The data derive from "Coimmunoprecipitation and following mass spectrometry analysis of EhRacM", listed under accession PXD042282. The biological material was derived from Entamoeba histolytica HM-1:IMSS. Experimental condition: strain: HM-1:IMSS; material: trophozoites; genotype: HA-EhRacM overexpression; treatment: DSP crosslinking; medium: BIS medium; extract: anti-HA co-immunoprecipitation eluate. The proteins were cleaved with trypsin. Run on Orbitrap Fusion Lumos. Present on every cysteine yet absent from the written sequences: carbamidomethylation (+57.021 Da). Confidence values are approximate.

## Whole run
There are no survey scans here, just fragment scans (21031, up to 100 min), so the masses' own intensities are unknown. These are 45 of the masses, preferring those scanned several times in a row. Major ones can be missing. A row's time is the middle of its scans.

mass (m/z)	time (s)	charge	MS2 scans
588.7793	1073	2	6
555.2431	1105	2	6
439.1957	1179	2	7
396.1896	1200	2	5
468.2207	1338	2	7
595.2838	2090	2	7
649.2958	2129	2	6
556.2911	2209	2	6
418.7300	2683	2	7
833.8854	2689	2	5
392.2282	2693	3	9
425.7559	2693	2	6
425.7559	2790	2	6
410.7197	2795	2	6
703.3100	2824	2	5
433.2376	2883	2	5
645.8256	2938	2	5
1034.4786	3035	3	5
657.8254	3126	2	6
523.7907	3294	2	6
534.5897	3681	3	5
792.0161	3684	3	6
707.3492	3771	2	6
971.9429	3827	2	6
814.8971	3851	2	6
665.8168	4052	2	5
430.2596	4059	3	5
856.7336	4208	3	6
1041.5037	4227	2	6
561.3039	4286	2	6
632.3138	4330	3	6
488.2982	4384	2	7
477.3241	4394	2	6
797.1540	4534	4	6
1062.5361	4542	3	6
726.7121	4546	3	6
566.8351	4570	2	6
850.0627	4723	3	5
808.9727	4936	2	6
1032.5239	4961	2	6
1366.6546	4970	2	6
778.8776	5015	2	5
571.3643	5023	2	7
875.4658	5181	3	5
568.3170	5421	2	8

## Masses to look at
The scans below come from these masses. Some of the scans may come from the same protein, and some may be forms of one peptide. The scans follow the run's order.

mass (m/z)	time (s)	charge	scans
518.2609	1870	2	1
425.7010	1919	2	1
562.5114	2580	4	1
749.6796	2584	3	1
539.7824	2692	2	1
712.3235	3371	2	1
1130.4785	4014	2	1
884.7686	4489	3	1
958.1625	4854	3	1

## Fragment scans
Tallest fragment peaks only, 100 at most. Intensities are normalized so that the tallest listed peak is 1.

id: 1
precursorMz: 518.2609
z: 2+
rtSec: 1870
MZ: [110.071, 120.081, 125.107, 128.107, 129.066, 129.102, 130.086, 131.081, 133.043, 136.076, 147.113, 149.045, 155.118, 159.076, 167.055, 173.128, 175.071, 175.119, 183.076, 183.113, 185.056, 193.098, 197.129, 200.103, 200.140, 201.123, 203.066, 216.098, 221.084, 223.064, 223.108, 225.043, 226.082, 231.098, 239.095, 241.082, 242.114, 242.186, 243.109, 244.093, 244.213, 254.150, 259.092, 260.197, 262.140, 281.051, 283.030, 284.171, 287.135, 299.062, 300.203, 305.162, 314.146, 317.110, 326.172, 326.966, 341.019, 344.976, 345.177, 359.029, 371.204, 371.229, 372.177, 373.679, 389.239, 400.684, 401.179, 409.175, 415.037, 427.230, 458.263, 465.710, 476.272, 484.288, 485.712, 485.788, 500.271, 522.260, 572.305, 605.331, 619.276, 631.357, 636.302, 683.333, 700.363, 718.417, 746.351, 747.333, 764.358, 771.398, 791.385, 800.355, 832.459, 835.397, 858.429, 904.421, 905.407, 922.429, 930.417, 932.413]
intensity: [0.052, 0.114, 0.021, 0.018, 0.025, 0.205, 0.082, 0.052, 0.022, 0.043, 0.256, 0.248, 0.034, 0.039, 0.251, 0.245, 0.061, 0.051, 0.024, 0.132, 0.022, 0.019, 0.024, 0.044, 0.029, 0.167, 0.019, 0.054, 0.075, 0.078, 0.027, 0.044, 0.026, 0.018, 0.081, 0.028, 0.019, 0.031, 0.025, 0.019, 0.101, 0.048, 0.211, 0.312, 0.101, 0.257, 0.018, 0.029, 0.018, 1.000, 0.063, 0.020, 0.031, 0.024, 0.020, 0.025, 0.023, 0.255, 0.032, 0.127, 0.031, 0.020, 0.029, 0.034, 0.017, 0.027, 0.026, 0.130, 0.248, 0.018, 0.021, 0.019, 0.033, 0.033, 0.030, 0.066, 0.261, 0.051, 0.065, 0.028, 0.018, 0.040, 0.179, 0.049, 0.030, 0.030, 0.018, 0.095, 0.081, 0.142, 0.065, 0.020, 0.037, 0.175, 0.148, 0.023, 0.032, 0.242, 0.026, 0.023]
Best hit: LSAQNIM[+15.9949]DK (almost certain, 99%)
From: Peptidase C1A papain C-terminal domain-containing protein (EHI_093970, C4LYI8)
Ion assignments:
- 129.102: y1-H2O
- 130.086: y1-NH3
- 147.113: y1
- 173.128: a2
- 183.113: b2-H2O
- 201.123: b2
- 254.150: b3-H2O
- 262.140: y2
- 287.135: int(SAQ)
- 314.146: int(AQN)
- 345.177: y3-CH4SO
- 373.679: y6-H2O++
- 401.179: int(SAQN)
- 409.175: y3
- 427.230: int(AQNI)
- 458.263: y4-CH4SO
- 522.260: y4
- 572.305: y5-CH4SO
- 619.276: y5-NH3
- 636.302: y5
- 700.363: y6-CH4SO
- 746.351: y6-H2O
- 747.333: y6-NH3
- 764.358: y6
- 771.398: y7-CH4SO
- 835.397: y7
- 858.429: y8-CH4SO
- 904.421: y8-H2O
- 905.407: y8-NH3
- 922.429: y8

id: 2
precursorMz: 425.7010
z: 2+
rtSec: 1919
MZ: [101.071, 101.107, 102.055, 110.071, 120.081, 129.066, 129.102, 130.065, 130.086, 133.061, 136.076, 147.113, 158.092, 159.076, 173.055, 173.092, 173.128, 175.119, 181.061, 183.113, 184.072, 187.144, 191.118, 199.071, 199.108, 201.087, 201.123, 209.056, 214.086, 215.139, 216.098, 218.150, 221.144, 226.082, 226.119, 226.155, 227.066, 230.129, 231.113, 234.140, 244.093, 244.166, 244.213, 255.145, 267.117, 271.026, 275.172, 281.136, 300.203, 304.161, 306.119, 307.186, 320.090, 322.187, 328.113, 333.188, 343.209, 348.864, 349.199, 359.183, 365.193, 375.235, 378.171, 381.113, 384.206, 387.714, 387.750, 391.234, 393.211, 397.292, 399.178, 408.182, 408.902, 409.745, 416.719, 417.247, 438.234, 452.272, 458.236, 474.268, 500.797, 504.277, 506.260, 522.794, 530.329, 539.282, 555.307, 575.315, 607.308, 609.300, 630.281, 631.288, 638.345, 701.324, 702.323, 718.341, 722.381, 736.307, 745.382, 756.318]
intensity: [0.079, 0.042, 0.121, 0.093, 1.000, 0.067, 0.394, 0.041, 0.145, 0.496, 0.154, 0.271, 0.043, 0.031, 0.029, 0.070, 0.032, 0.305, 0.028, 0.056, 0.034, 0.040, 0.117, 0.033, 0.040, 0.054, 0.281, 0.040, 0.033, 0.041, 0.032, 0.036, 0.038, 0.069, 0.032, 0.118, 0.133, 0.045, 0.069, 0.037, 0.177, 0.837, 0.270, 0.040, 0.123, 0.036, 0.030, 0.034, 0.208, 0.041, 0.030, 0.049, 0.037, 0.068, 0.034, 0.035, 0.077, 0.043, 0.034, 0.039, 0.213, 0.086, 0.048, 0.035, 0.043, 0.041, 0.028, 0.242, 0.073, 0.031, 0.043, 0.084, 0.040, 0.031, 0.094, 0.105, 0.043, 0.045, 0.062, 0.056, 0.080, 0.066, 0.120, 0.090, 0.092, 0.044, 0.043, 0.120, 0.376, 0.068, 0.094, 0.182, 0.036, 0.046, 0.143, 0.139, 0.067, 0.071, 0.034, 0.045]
Best hit: DQTDFPK (almost certain, 98%)
From: Peptidase C1A papain C-terminal domain-containing protein (EHI_093970, C4LYI8)
Ion assignments:
- 101.071: imm(Q)
- 101.107: imm(K)
- 120.081: imm(F)
- 129.102: y1-H2O
- 130.086: y1-NH3
- 147.113: y1
- 216.098: a2
- 226.082: b2-H2O
- 226.155: y2-H2O
- 227.066: b2-NH3
- 244.093: b2
- 244.166: y2
- 304.161: y5++
- 328.113: b3-NH3
- 359.183: y6-H2O++
- 391.234: y3
- 506.260: y4
- 607.308: y5
- 718.341: y6-NH3

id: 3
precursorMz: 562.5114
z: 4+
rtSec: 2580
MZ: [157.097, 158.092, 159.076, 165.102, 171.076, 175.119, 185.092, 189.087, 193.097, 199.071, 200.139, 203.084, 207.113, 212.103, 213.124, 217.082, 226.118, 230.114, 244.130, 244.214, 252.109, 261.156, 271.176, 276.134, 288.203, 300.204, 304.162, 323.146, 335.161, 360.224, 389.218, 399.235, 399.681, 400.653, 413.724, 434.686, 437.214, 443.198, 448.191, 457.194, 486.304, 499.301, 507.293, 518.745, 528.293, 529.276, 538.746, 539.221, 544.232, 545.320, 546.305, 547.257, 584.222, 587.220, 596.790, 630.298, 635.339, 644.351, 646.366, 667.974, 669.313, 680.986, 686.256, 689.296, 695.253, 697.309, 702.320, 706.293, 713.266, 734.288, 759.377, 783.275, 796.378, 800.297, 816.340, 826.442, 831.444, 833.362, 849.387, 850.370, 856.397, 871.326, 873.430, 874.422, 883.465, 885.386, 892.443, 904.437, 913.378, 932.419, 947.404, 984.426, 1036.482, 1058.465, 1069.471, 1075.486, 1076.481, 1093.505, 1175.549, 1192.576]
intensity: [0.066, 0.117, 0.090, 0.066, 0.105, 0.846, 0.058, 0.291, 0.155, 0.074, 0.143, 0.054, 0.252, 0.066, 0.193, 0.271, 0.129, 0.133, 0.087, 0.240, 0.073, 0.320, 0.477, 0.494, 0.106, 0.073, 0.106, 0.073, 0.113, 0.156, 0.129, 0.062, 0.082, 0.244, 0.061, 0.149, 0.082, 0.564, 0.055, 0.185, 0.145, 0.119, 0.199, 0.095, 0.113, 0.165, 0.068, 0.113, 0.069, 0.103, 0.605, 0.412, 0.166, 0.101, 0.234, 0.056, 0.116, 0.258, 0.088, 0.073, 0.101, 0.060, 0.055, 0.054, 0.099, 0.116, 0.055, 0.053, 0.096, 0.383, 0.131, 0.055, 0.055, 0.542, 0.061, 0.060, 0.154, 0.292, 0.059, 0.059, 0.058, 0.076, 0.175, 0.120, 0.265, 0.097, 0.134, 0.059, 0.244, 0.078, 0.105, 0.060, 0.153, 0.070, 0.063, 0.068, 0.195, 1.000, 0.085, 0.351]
Best hit: AASEGGHAM[+15.9949]NIVGYNDHFVNK (almost certain, 99%)
From: Peptidase C1A papain C-terminal domain-containing protein (EHI_093970, C4LYI8)
Ion assignments:
- 212.103: b3-H2O
- 230.114: b3
- 244.130: y2-NH3
- 252.109: int(GGH)
- 261.156: y2
- 323.146: int(GGHA)
- 360.224: y3
- 437.214: y7++
- 507.293: y4
- 518.745: y8++
- 538.746: y9-NH3++
- 547.257: y9++
- 596.790: y10++
- 630.298: y17+++
- 644.351: y5
- 702.320: y19+++
- 759.377: y6
- 856.397: y7-NH3
- 1036.482: y8
- 1075.486: y9-H2O
- 1076.481: y9-NH3
- 1093.505: y9
- 1175.549: y10-NH3
- 1192.576: y10

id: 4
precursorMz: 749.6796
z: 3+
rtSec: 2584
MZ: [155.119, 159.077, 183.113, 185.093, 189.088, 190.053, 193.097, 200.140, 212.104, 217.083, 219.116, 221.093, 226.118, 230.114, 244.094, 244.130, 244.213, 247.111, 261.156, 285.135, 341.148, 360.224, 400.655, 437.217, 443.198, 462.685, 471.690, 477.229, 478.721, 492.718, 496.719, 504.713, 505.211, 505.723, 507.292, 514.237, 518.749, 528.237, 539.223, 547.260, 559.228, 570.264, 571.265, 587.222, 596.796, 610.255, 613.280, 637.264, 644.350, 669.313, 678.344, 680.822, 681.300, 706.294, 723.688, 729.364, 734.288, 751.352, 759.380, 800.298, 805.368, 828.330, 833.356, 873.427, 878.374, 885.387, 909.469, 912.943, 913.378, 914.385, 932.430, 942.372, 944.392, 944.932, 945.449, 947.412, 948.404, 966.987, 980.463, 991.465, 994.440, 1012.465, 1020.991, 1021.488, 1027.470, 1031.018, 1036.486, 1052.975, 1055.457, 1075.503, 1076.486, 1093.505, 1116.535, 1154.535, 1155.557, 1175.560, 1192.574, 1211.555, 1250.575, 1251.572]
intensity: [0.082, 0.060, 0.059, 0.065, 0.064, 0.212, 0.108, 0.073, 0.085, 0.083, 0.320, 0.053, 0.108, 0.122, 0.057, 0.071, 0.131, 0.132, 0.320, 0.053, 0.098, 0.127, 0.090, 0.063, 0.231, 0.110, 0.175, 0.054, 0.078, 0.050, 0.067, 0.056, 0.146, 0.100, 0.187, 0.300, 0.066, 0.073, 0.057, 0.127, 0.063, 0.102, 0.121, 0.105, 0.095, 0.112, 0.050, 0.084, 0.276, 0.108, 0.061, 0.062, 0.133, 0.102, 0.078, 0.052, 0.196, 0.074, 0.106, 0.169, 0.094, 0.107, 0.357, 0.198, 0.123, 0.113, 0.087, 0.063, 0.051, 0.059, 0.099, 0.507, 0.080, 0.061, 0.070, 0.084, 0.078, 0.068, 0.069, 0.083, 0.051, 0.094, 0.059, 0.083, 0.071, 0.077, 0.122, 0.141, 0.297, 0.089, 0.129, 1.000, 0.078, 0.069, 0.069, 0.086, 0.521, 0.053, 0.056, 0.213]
The same neutral mass as scan 3, in a different charge state and at about the same time. Recurring here: that scan's y6, y7++, y8, y8++, y9, y9++, y10 and y10++.
Best hit: AASEGGHAM[+15.9949]NIVGYNDHFVNK (almost certain, 99%)
From: Peptidase C1A papain C-terminal domain-containing protein (EHI_093970, C4LYI8)
Ion assignments:
- 159.077: int(AS)
- 189.088: int(SE-CO)
- 193.097: int(GY-CO)
- 212.104: b3-H2O
- 217.083: int(SE)
- 221.093: int(GY)
- 230.114: b3
- 244.094: int(EGG)
- 244.130: y2-NH3
- 261.156: y2
- 285.135: int(HF)
- 341.148: b8++
- 360.224: y3
- 437.217: y7++
- 462.685: b10-H2O++
- 471.690: b10++
- 507.292: y4
- 518.749: y8++
- 528.237: b11++
- 547.260: y9++
- 596.796: y10++
- 610.255: b7
- 644.350: y5
- 681.300: b8
- 759.380: y6
- 828.330: b9
- 873.427: y7
- 878.374: b10-CH4SO
- 912.943: y17-CH4SO++
- 942.372: b10
- 944.392: b18++
- 944.932: y17++
- 991.465: b11-CH4SO
- 1036.486: y8
- 1052.975: y19++
- 1055.457: b11
- 1075.503: y9-H2O
- 1076.486: y9-NH3
- 1093.505: y9
- 1154.535: b12
- 1175.560: y10-NH3
- 1192.574: y10
- 1211.555: b13

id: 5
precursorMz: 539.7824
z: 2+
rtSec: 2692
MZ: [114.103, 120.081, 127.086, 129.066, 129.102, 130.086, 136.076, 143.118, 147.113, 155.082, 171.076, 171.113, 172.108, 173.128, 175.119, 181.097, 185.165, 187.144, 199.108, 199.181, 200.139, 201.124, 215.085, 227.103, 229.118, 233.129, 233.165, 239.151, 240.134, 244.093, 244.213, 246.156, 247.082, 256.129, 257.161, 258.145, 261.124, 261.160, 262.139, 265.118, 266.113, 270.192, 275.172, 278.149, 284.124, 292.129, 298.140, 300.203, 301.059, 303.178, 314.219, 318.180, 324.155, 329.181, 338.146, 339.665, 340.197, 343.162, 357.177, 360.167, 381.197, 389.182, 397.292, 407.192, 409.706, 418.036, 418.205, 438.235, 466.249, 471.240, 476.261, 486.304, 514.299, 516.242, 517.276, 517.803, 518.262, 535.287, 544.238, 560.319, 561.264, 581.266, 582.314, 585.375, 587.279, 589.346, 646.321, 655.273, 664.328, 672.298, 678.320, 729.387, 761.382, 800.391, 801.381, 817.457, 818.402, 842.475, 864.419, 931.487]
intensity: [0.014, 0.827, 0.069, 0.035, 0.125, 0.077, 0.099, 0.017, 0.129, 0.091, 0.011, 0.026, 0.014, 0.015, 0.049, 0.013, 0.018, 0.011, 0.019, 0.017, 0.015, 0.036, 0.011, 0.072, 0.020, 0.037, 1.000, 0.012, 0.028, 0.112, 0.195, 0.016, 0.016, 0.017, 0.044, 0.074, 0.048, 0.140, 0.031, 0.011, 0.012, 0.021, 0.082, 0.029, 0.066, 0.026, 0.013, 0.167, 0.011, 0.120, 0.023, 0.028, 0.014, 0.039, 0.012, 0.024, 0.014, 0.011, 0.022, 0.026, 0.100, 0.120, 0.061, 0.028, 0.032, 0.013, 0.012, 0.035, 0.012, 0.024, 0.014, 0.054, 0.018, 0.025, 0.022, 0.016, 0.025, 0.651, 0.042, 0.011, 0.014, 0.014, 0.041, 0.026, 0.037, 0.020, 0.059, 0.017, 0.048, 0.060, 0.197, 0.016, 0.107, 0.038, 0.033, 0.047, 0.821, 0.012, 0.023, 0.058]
Best hit: FIGPEPYQK (almost certain, 99%)
From: Peptidase C1A papain C-terminal domain-containing protein (EHI_093970, C4LYI8)
Ion assignments:
- 120.081: imm(F)
- 127.086: int(GP-CO)
- 129.102: y1-H2O
- 130.086: y1-NH3
- 136.076: imm(Y)
- 143.118: int(IG-CO)
- 147.113: y1
- 155.082: int(GP)
- 171.113: int(IG)
- 199.108: int(PE-CO)
- 227.103: int(PE)
- 233.129: int(PY-CO)
- 233.165: a2
- 257.161: y2-H2O
- 258.145: y2-NH3
- 261.124: int(PY)
- 261.160: b2
- 266.113: int(GPE-H2O)
- 275.172: y2
- 284.124: int(GPE)
- 292.129: int(YQ)
- 318.180: b3
- 324.155: y5-NH3++
- 381.197: y6++
- 389.182: int(PYQ)
- 409.706: y7++
- 438.235: y3
- 466.249: y8++
- 517.276: y4-H2O
- 518.262: y4-NH3
- 535.287: y4
- 646.321: y5-H2O
- 664.328: y5
- 761.382: y6
- 800.391: y7-H2O
- 801.381: y7-NH3
- 818.402: y7
- 931.487: y8

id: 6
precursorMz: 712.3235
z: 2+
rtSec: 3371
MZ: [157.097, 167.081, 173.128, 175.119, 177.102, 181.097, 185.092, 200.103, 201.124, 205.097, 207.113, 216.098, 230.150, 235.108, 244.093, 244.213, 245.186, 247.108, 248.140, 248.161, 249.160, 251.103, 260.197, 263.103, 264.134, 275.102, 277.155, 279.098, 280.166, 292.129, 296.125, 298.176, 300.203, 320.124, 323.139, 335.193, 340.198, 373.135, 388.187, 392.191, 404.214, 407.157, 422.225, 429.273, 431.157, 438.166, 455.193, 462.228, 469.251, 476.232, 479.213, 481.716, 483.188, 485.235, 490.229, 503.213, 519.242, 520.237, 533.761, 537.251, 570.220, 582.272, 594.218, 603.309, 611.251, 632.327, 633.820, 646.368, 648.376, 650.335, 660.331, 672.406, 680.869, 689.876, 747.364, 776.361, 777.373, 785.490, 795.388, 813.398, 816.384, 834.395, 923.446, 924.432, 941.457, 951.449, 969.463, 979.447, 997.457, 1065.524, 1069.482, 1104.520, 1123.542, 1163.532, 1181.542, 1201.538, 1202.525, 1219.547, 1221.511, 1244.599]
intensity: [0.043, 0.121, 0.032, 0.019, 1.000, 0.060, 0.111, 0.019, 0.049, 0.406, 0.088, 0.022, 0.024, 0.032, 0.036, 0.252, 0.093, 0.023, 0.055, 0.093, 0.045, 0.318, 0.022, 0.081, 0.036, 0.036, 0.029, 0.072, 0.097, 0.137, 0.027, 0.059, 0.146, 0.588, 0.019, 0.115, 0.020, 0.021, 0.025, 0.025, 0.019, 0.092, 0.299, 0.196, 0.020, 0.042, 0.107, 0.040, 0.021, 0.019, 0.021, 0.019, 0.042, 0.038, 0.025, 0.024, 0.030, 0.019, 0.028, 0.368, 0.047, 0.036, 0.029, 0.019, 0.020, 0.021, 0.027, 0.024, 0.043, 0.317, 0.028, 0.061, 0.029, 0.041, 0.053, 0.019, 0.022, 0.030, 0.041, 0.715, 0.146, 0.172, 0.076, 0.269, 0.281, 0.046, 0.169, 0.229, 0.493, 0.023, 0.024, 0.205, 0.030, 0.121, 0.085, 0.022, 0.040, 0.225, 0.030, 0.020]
Best hit: GFDYQYIDSSTK (almost certain, 99%)
From: Peptidase C1A papain C-terminal domain-containing protein (EHI_093970, C4LYI8)
Ion assignments:
- 177.102: a2
- 205.097: b2
- 230.150: y2-H2O
- 235.108: int(FD-CO)
- 248.161: y2
- 249.160: int(YI-CO)
- 251.103: int(DY-CO)
- 263.103: int(FD)
- 277.155: int(YI)
- 279.098: int(DY)
- 292.129: a3
- 320.124: b3
- 335.193: y3
- 404.214: y4-H2O
- 407.157: int(DYQ)
- 422.225: y4
- 455.193: a4
- 462.228: y8-H2O++
- 479.213: int(YIDS)
- 483.188: b4
- 519.242: y5-H2O
- 520.237: int(QYID)
- 537.251: y5
- 570.220: int(DYQY)
- 594.218: b5-NH3
- 611.251: b5
- 632.327: y6-H2O
- 650.335: y6
- 795.388: y7-H2O
- 813.398: y7
- 923.446: y8-H2O
- 924.432: y8-NH3
- 941.457: y8
- 1104.520: y9
- 1201.538: y10-H2O
- 1202.525: y10-NH3
- 1219.547: y10

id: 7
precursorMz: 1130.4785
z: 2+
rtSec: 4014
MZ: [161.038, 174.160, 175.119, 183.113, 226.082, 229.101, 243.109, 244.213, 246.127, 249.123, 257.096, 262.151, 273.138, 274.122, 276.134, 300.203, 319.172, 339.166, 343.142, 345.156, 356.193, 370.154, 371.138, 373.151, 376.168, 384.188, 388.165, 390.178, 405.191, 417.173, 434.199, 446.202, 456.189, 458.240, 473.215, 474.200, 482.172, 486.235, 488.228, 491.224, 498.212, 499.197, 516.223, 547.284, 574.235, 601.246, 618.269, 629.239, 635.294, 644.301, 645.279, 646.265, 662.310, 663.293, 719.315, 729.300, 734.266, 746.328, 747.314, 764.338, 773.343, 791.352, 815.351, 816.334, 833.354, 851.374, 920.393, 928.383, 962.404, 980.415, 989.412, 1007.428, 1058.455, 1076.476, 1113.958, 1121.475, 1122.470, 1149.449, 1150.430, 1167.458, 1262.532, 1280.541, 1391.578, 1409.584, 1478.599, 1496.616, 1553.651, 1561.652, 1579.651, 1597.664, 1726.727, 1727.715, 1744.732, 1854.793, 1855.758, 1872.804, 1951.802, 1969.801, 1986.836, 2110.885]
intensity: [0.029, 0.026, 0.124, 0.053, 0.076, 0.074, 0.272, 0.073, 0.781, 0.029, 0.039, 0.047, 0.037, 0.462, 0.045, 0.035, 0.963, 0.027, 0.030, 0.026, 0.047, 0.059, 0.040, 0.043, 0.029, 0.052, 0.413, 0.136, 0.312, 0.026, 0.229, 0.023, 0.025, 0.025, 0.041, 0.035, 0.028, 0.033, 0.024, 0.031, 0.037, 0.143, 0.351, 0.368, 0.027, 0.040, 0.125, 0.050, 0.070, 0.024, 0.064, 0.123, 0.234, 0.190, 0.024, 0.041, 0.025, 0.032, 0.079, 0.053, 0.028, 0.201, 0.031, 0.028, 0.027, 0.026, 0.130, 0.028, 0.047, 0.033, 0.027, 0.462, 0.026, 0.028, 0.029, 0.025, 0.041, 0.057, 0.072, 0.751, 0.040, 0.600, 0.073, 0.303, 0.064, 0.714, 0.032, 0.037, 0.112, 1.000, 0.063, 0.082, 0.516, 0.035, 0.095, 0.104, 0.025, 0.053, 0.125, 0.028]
Best hit: CLNQFTSELCSEEDLDGSR (almost certain, 99%)
From: Peptidase C1A papain C-terminal domain-containing protein (EHI_093970, C4LYI8)
Ion assignments:
- 175.119: y1
- 243.109: int(NQ)
- 246.127: a2
- 249.123: int(FT)
- 262.151: y2
- 274.122: b2
- 276.134: int(QF)
- 319.172: y3
- 356.193: int(LNQ)
- 370.154: b3-H2O
- 371.138: b3-NH3
- 388.165: b3
- 390.178: int(NQF)
- 417.173: y4-NH3
- 434.199: y4
- 488.228: a4
- 491.224: int(NQFT)
- 498.212: b4-H2O
- 499.197: b4-NH3
- 516.223: b4
- 547.284: y5
- 635.294: a5
- 644.301: y6-H2O
- 645.279: b5-H2O
- 646.265: b5-NH3
- 662.310: y6
- 663.293: b5
- 746.328: b6-H2O
- 747.314: b6-NH3
- 764.338: b6
- 773.343: y7-H2O
- 791.352: y7
- 833.354: b7-H2O
- 851.374: b7
- 920.393: y8
- 928.383: y16-NH3++
- 962.404: b8-H2O
- 980.415: b8
- 989.412: y9-H2O
- 1007.428: y9
- 1076.476: b9-NH3
- 1121.475: precursor-H2O++
- 1149.449: y10-H2O
- 1150.430: y10-NH3
- 1167.458: y10
- 1262.532: y11-H2O
- 1280.541: y11
- 1391.578: y12-H2O
- 1409.584: y12
- 1478.599: y13-H2O
- 1496.616: y13
- 1579.651: y14-H2O
- 1597.664: y14
- 1726.727: y15-H2O
- 1727.715: y15-NH3
- 1744.732: y15
- 1854.793: y16-H2O
- 1855.758: y16-NH3
- 1872.804: y16
- 1969.801: y17-NH3
- 1986.836: y17

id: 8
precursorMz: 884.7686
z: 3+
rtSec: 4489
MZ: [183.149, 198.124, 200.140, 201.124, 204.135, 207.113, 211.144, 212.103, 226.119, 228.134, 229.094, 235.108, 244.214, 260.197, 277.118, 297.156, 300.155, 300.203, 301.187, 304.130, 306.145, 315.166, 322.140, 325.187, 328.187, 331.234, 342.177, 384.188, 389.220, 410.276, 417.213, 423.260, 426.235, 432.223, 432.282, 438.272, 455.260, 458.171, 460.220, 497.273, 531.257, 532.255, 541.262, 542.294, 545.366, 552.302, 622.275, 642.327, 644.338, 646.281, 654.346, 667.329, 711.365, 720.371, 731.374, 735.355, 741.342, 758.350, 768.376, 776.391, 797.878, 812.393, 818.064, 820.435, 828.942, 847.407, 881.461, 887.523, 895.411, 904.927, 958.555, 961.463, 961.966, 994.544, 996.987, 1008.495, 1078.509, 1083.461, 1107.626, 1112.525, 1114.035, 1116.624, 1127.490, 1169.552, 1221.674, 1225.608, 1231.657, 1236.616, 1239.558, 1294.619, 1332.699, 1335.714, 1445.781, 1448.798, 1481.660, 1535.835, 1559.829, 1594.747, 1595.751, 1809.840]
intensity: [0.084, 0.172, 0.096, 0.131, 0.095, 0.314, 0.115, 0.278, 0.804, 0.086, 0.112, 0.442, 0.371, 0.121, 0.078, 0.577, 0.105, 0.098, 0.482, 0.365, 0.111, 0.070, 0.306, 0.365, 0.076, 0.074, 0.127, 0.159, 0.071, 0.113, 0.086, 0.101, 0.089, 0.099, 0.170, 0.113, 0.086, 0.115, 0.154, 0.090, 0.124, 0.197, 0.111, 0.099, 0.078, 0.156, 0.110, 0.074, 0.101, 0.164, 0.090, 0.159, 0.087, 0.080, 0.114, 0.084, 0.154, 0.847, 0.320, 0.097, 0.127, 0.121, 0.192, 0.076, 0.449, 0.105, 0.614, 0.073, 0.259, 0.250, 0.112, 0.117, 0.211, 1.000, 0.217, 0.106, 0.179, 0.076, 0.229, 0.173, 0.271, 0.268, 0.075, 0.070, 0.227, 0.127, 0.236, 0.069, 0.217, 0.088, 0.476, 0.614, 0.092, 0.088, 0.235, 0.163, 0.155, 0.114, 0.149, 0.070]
Best hit: LSPQAYAIDVLNQCALHPEACPGK (almost certain, 99%)
From: Peptidase C1A papain C-terminal domain-containing protein (EHI_093970, C4LYI8)
Ion assignments:
- 201.124: b2
- 204.135: y2
- 297.156: int(PQA)
- 300.155: int(AID)
- 301.187: y3
- 306.145: int(AYA)
- 328.187: int(IDV)
- 384.188: int(SPQA)
- 426.235: b4
- 455.260: int(VLNQ)
- 458.171: int(PEAC)
- 460.220: int(PQAY)
- 497.273: b5
- 531.257: int(PQAYA)
- 532.255: y5
- 642.327: b6-H2O
- 644.338: int(PQAYAI)
- 731.374: b7
- 741.342: y13++
- 758.350: y7
- 797.878: y14++
- 818.064: y22+++
- 847.407: y15++
- 895.411: y8
- 904.927: y16++
- 961.463: y17++
- 961.966: y17++ iso1
- 996.987: y18++
- 1008.495: y9
- 1078.509: y19++
- 1114.035: y20++
- 1169.552: y21-NH3++
- 1239.558: y11
- 1481.660: y13
- 1594.747: y14
- 1595.751: y14 iso1
Probably co-isolated: IPNLTDGTANDIITAIK, charge 2, m/z 885.49; its peaks: b2 211.144, y2 260.197, b3 325.187, y3 331.234, y4 432.282, b4 438.272, y5 545.366, b6 654.346, b7 711.365, y8 887.523, y9 958.555, b11 1112.525, y11 1116.624, b12 1225.608, y12 1231.657, y13 1332.699, y14 1445.781, y15 1559.829

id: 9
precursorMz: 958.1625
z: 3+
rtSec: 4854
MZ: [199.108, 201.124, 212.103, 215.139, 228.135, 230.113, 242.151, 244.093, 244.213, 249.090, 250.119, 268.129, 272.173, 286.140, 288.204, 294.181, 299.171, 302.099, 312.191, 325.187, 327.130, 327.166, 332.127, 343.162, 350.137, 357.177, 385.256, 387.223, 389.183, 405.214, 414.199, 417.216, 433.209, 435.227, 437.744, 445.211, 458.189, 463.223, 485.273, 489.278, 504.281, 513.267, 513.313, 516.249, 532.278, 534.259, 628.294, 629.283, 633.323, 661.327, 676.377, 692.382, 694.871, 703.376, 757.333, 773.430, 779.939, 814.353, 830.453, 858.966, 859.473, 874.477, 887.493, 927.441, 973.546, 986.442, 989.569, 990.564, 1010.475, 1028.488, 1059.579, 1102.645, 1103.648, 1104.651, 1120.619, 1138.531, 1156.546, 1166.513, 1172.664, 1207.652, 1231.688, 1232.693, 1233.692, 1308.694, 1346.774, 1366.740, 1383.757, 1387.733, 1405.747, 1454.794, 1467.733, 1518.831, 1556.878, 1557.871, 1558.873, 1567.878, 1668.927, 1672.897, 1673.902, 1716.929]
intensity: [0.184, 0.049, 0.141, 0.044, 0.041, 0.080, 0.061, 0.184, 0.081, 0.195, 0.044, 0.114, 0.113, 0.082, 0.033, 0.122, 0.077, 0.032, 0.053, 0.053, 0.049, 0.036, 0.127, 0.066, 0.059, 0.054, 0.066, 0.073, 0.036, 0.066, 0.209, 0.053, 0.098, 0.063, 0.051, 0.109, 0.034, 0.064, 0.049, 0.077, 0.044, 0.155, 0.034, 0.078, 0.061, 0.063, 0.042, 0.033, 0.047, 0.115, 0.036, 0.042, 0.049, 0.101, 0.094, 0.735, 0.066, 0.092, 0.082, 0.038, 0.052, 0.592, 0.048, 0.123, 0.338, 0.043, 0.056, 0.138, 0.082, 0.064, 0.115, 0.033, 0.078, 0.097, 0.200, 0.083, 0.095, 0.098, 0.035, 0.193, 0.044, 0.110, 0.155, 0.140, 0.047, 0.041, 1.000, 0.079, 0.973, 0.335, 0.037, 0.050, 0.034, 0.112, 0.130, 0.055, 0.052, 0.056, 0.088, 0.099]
Best hit: AVQDVDEGLTQPTLPTSFVTPYQLPR (almost certain, 99%)
From: Peptidase C1A papain C-terminal domain-containing protein (EHI_093970, C4LYI8)
Ion assignments:
- 199.108: int(PT)
- 201.124: int(VT)
- 212.103: int(TQ-H2O)
- 215.139: int(LT)
- 228.135: int(VQ)
- 230.113: int(TQ)
- 242.151: int(QL)
- 244.093: int(QD)
- 268.129: int(PTS-H2O)
- 272.173: y2
- 286.140: int(PTS)
- 294.181: int(PTL-H2O)
- 299.171: b3
- 302.099: int(DEG)
- 312.191: int(PTL)
- 327.166: int(TQP)
- 343.162: int(VQD)
- 385.256: y3
- 387.223: y6++
- 389.183: int(PYQ)
- 405.214: int(YQL)
- 414.199: b4
- 433.209: int(PTSF)
- 435.227: int(TSFV)
- 437.744: y7++
- 458.189: int(QDVD)
- 485.273: a5
- 513.267: b5
- 513.313: y4
- 532.278: int(PTSFV)
- 628.294: b6
- 633.323: int(PTSFVT)
- 676.377: y5
- 703.376: y12++
- 757.333: b7
- 773.430: y6
- 814.353: b8
- 858.966: y15++
- 859.473: y15++ iso1
- 874.477: y7
- 927.441: b9
- 973.546: y8
- 1010.475: b10-H2O
- 1028.488: b10
- 1120.619: y9
- 1138.531: b11-H2O
- 1156.546: b11
- 1207.652: y10
- 1308.694: y11
- 1387.733: y12-H2O
- 1405.747: y12
- 1467.733: b14
- 1518.831: y13
- 1716.929: y15
Probably co-isolated: M[+15.9949]TTIAPNLTALIGDSVGAR, charge 2, m/z 959.01; its peaks: b2 249.090, b3 350.137, b4 463.223, y5 489.278, b5 534.259, y7 661.327, y9 887.493, y11 1059.579, y12 1172.664, y14 1383.757, y15 1454.794, y16 1567.878, y17 1668.927

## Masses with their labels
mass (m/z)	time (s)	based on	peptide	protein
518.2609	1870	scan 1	LSAQNIM[+15.9949]DK	Peptidase C1A papain C-terminal domain-containing protein (C4LYI8)
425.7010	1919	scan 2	DQTDFPK	Peptidase C1A papain C-terminal domain-containing protein (C4LYI8)
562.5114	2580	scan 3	AASEGGHAM[+15.9949]NIVGYNDHFVNK	Peptidase C1A papain C-terminal domain-containing protein (C4LYI8)
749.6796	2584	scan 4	AASEGGHAM[+15.9949]NIVGYNDHFVNK	Peptidase C1A papain C-terminal domain-containing protein (C4LYI8)
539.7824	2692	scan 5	FIGPEPYQK	Peptidase C1A papain C-terminal domain-containing protein (C4LYI8)
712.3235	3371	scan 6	GFDYQYIDSSTK	Peptidase C1A papain C-terminal domain-containing protein (C4LYI8)
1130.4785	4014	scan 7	CLNQFTSELCSEEDLDGSR	Peptidase C1A papain C-terminal domain-containing protein (C4LYI8)
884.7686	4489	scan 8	LSPQAYAIDVLNQCALHPEACPGK	Peptidase C1A papain C-terminal domain-containing protein (C4LYI8)
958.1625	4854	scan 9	AVQDVDEGLTQPTLPTSFVTPYQLPR	Peptidase C1A papain C-terminal domain-containing protein (C4LYI8)

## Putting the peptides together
- Scans 1, 2, 3, 4, 5, 6, 7, 8 and 9: 8 peptides of Peptidase C1A papain C-terminal domain-containing protein (EHI_093970, C4LYI8). These scans cover residues 52-86, 126-149, 291-311, 440-458 and 564-591 of its 595 residues.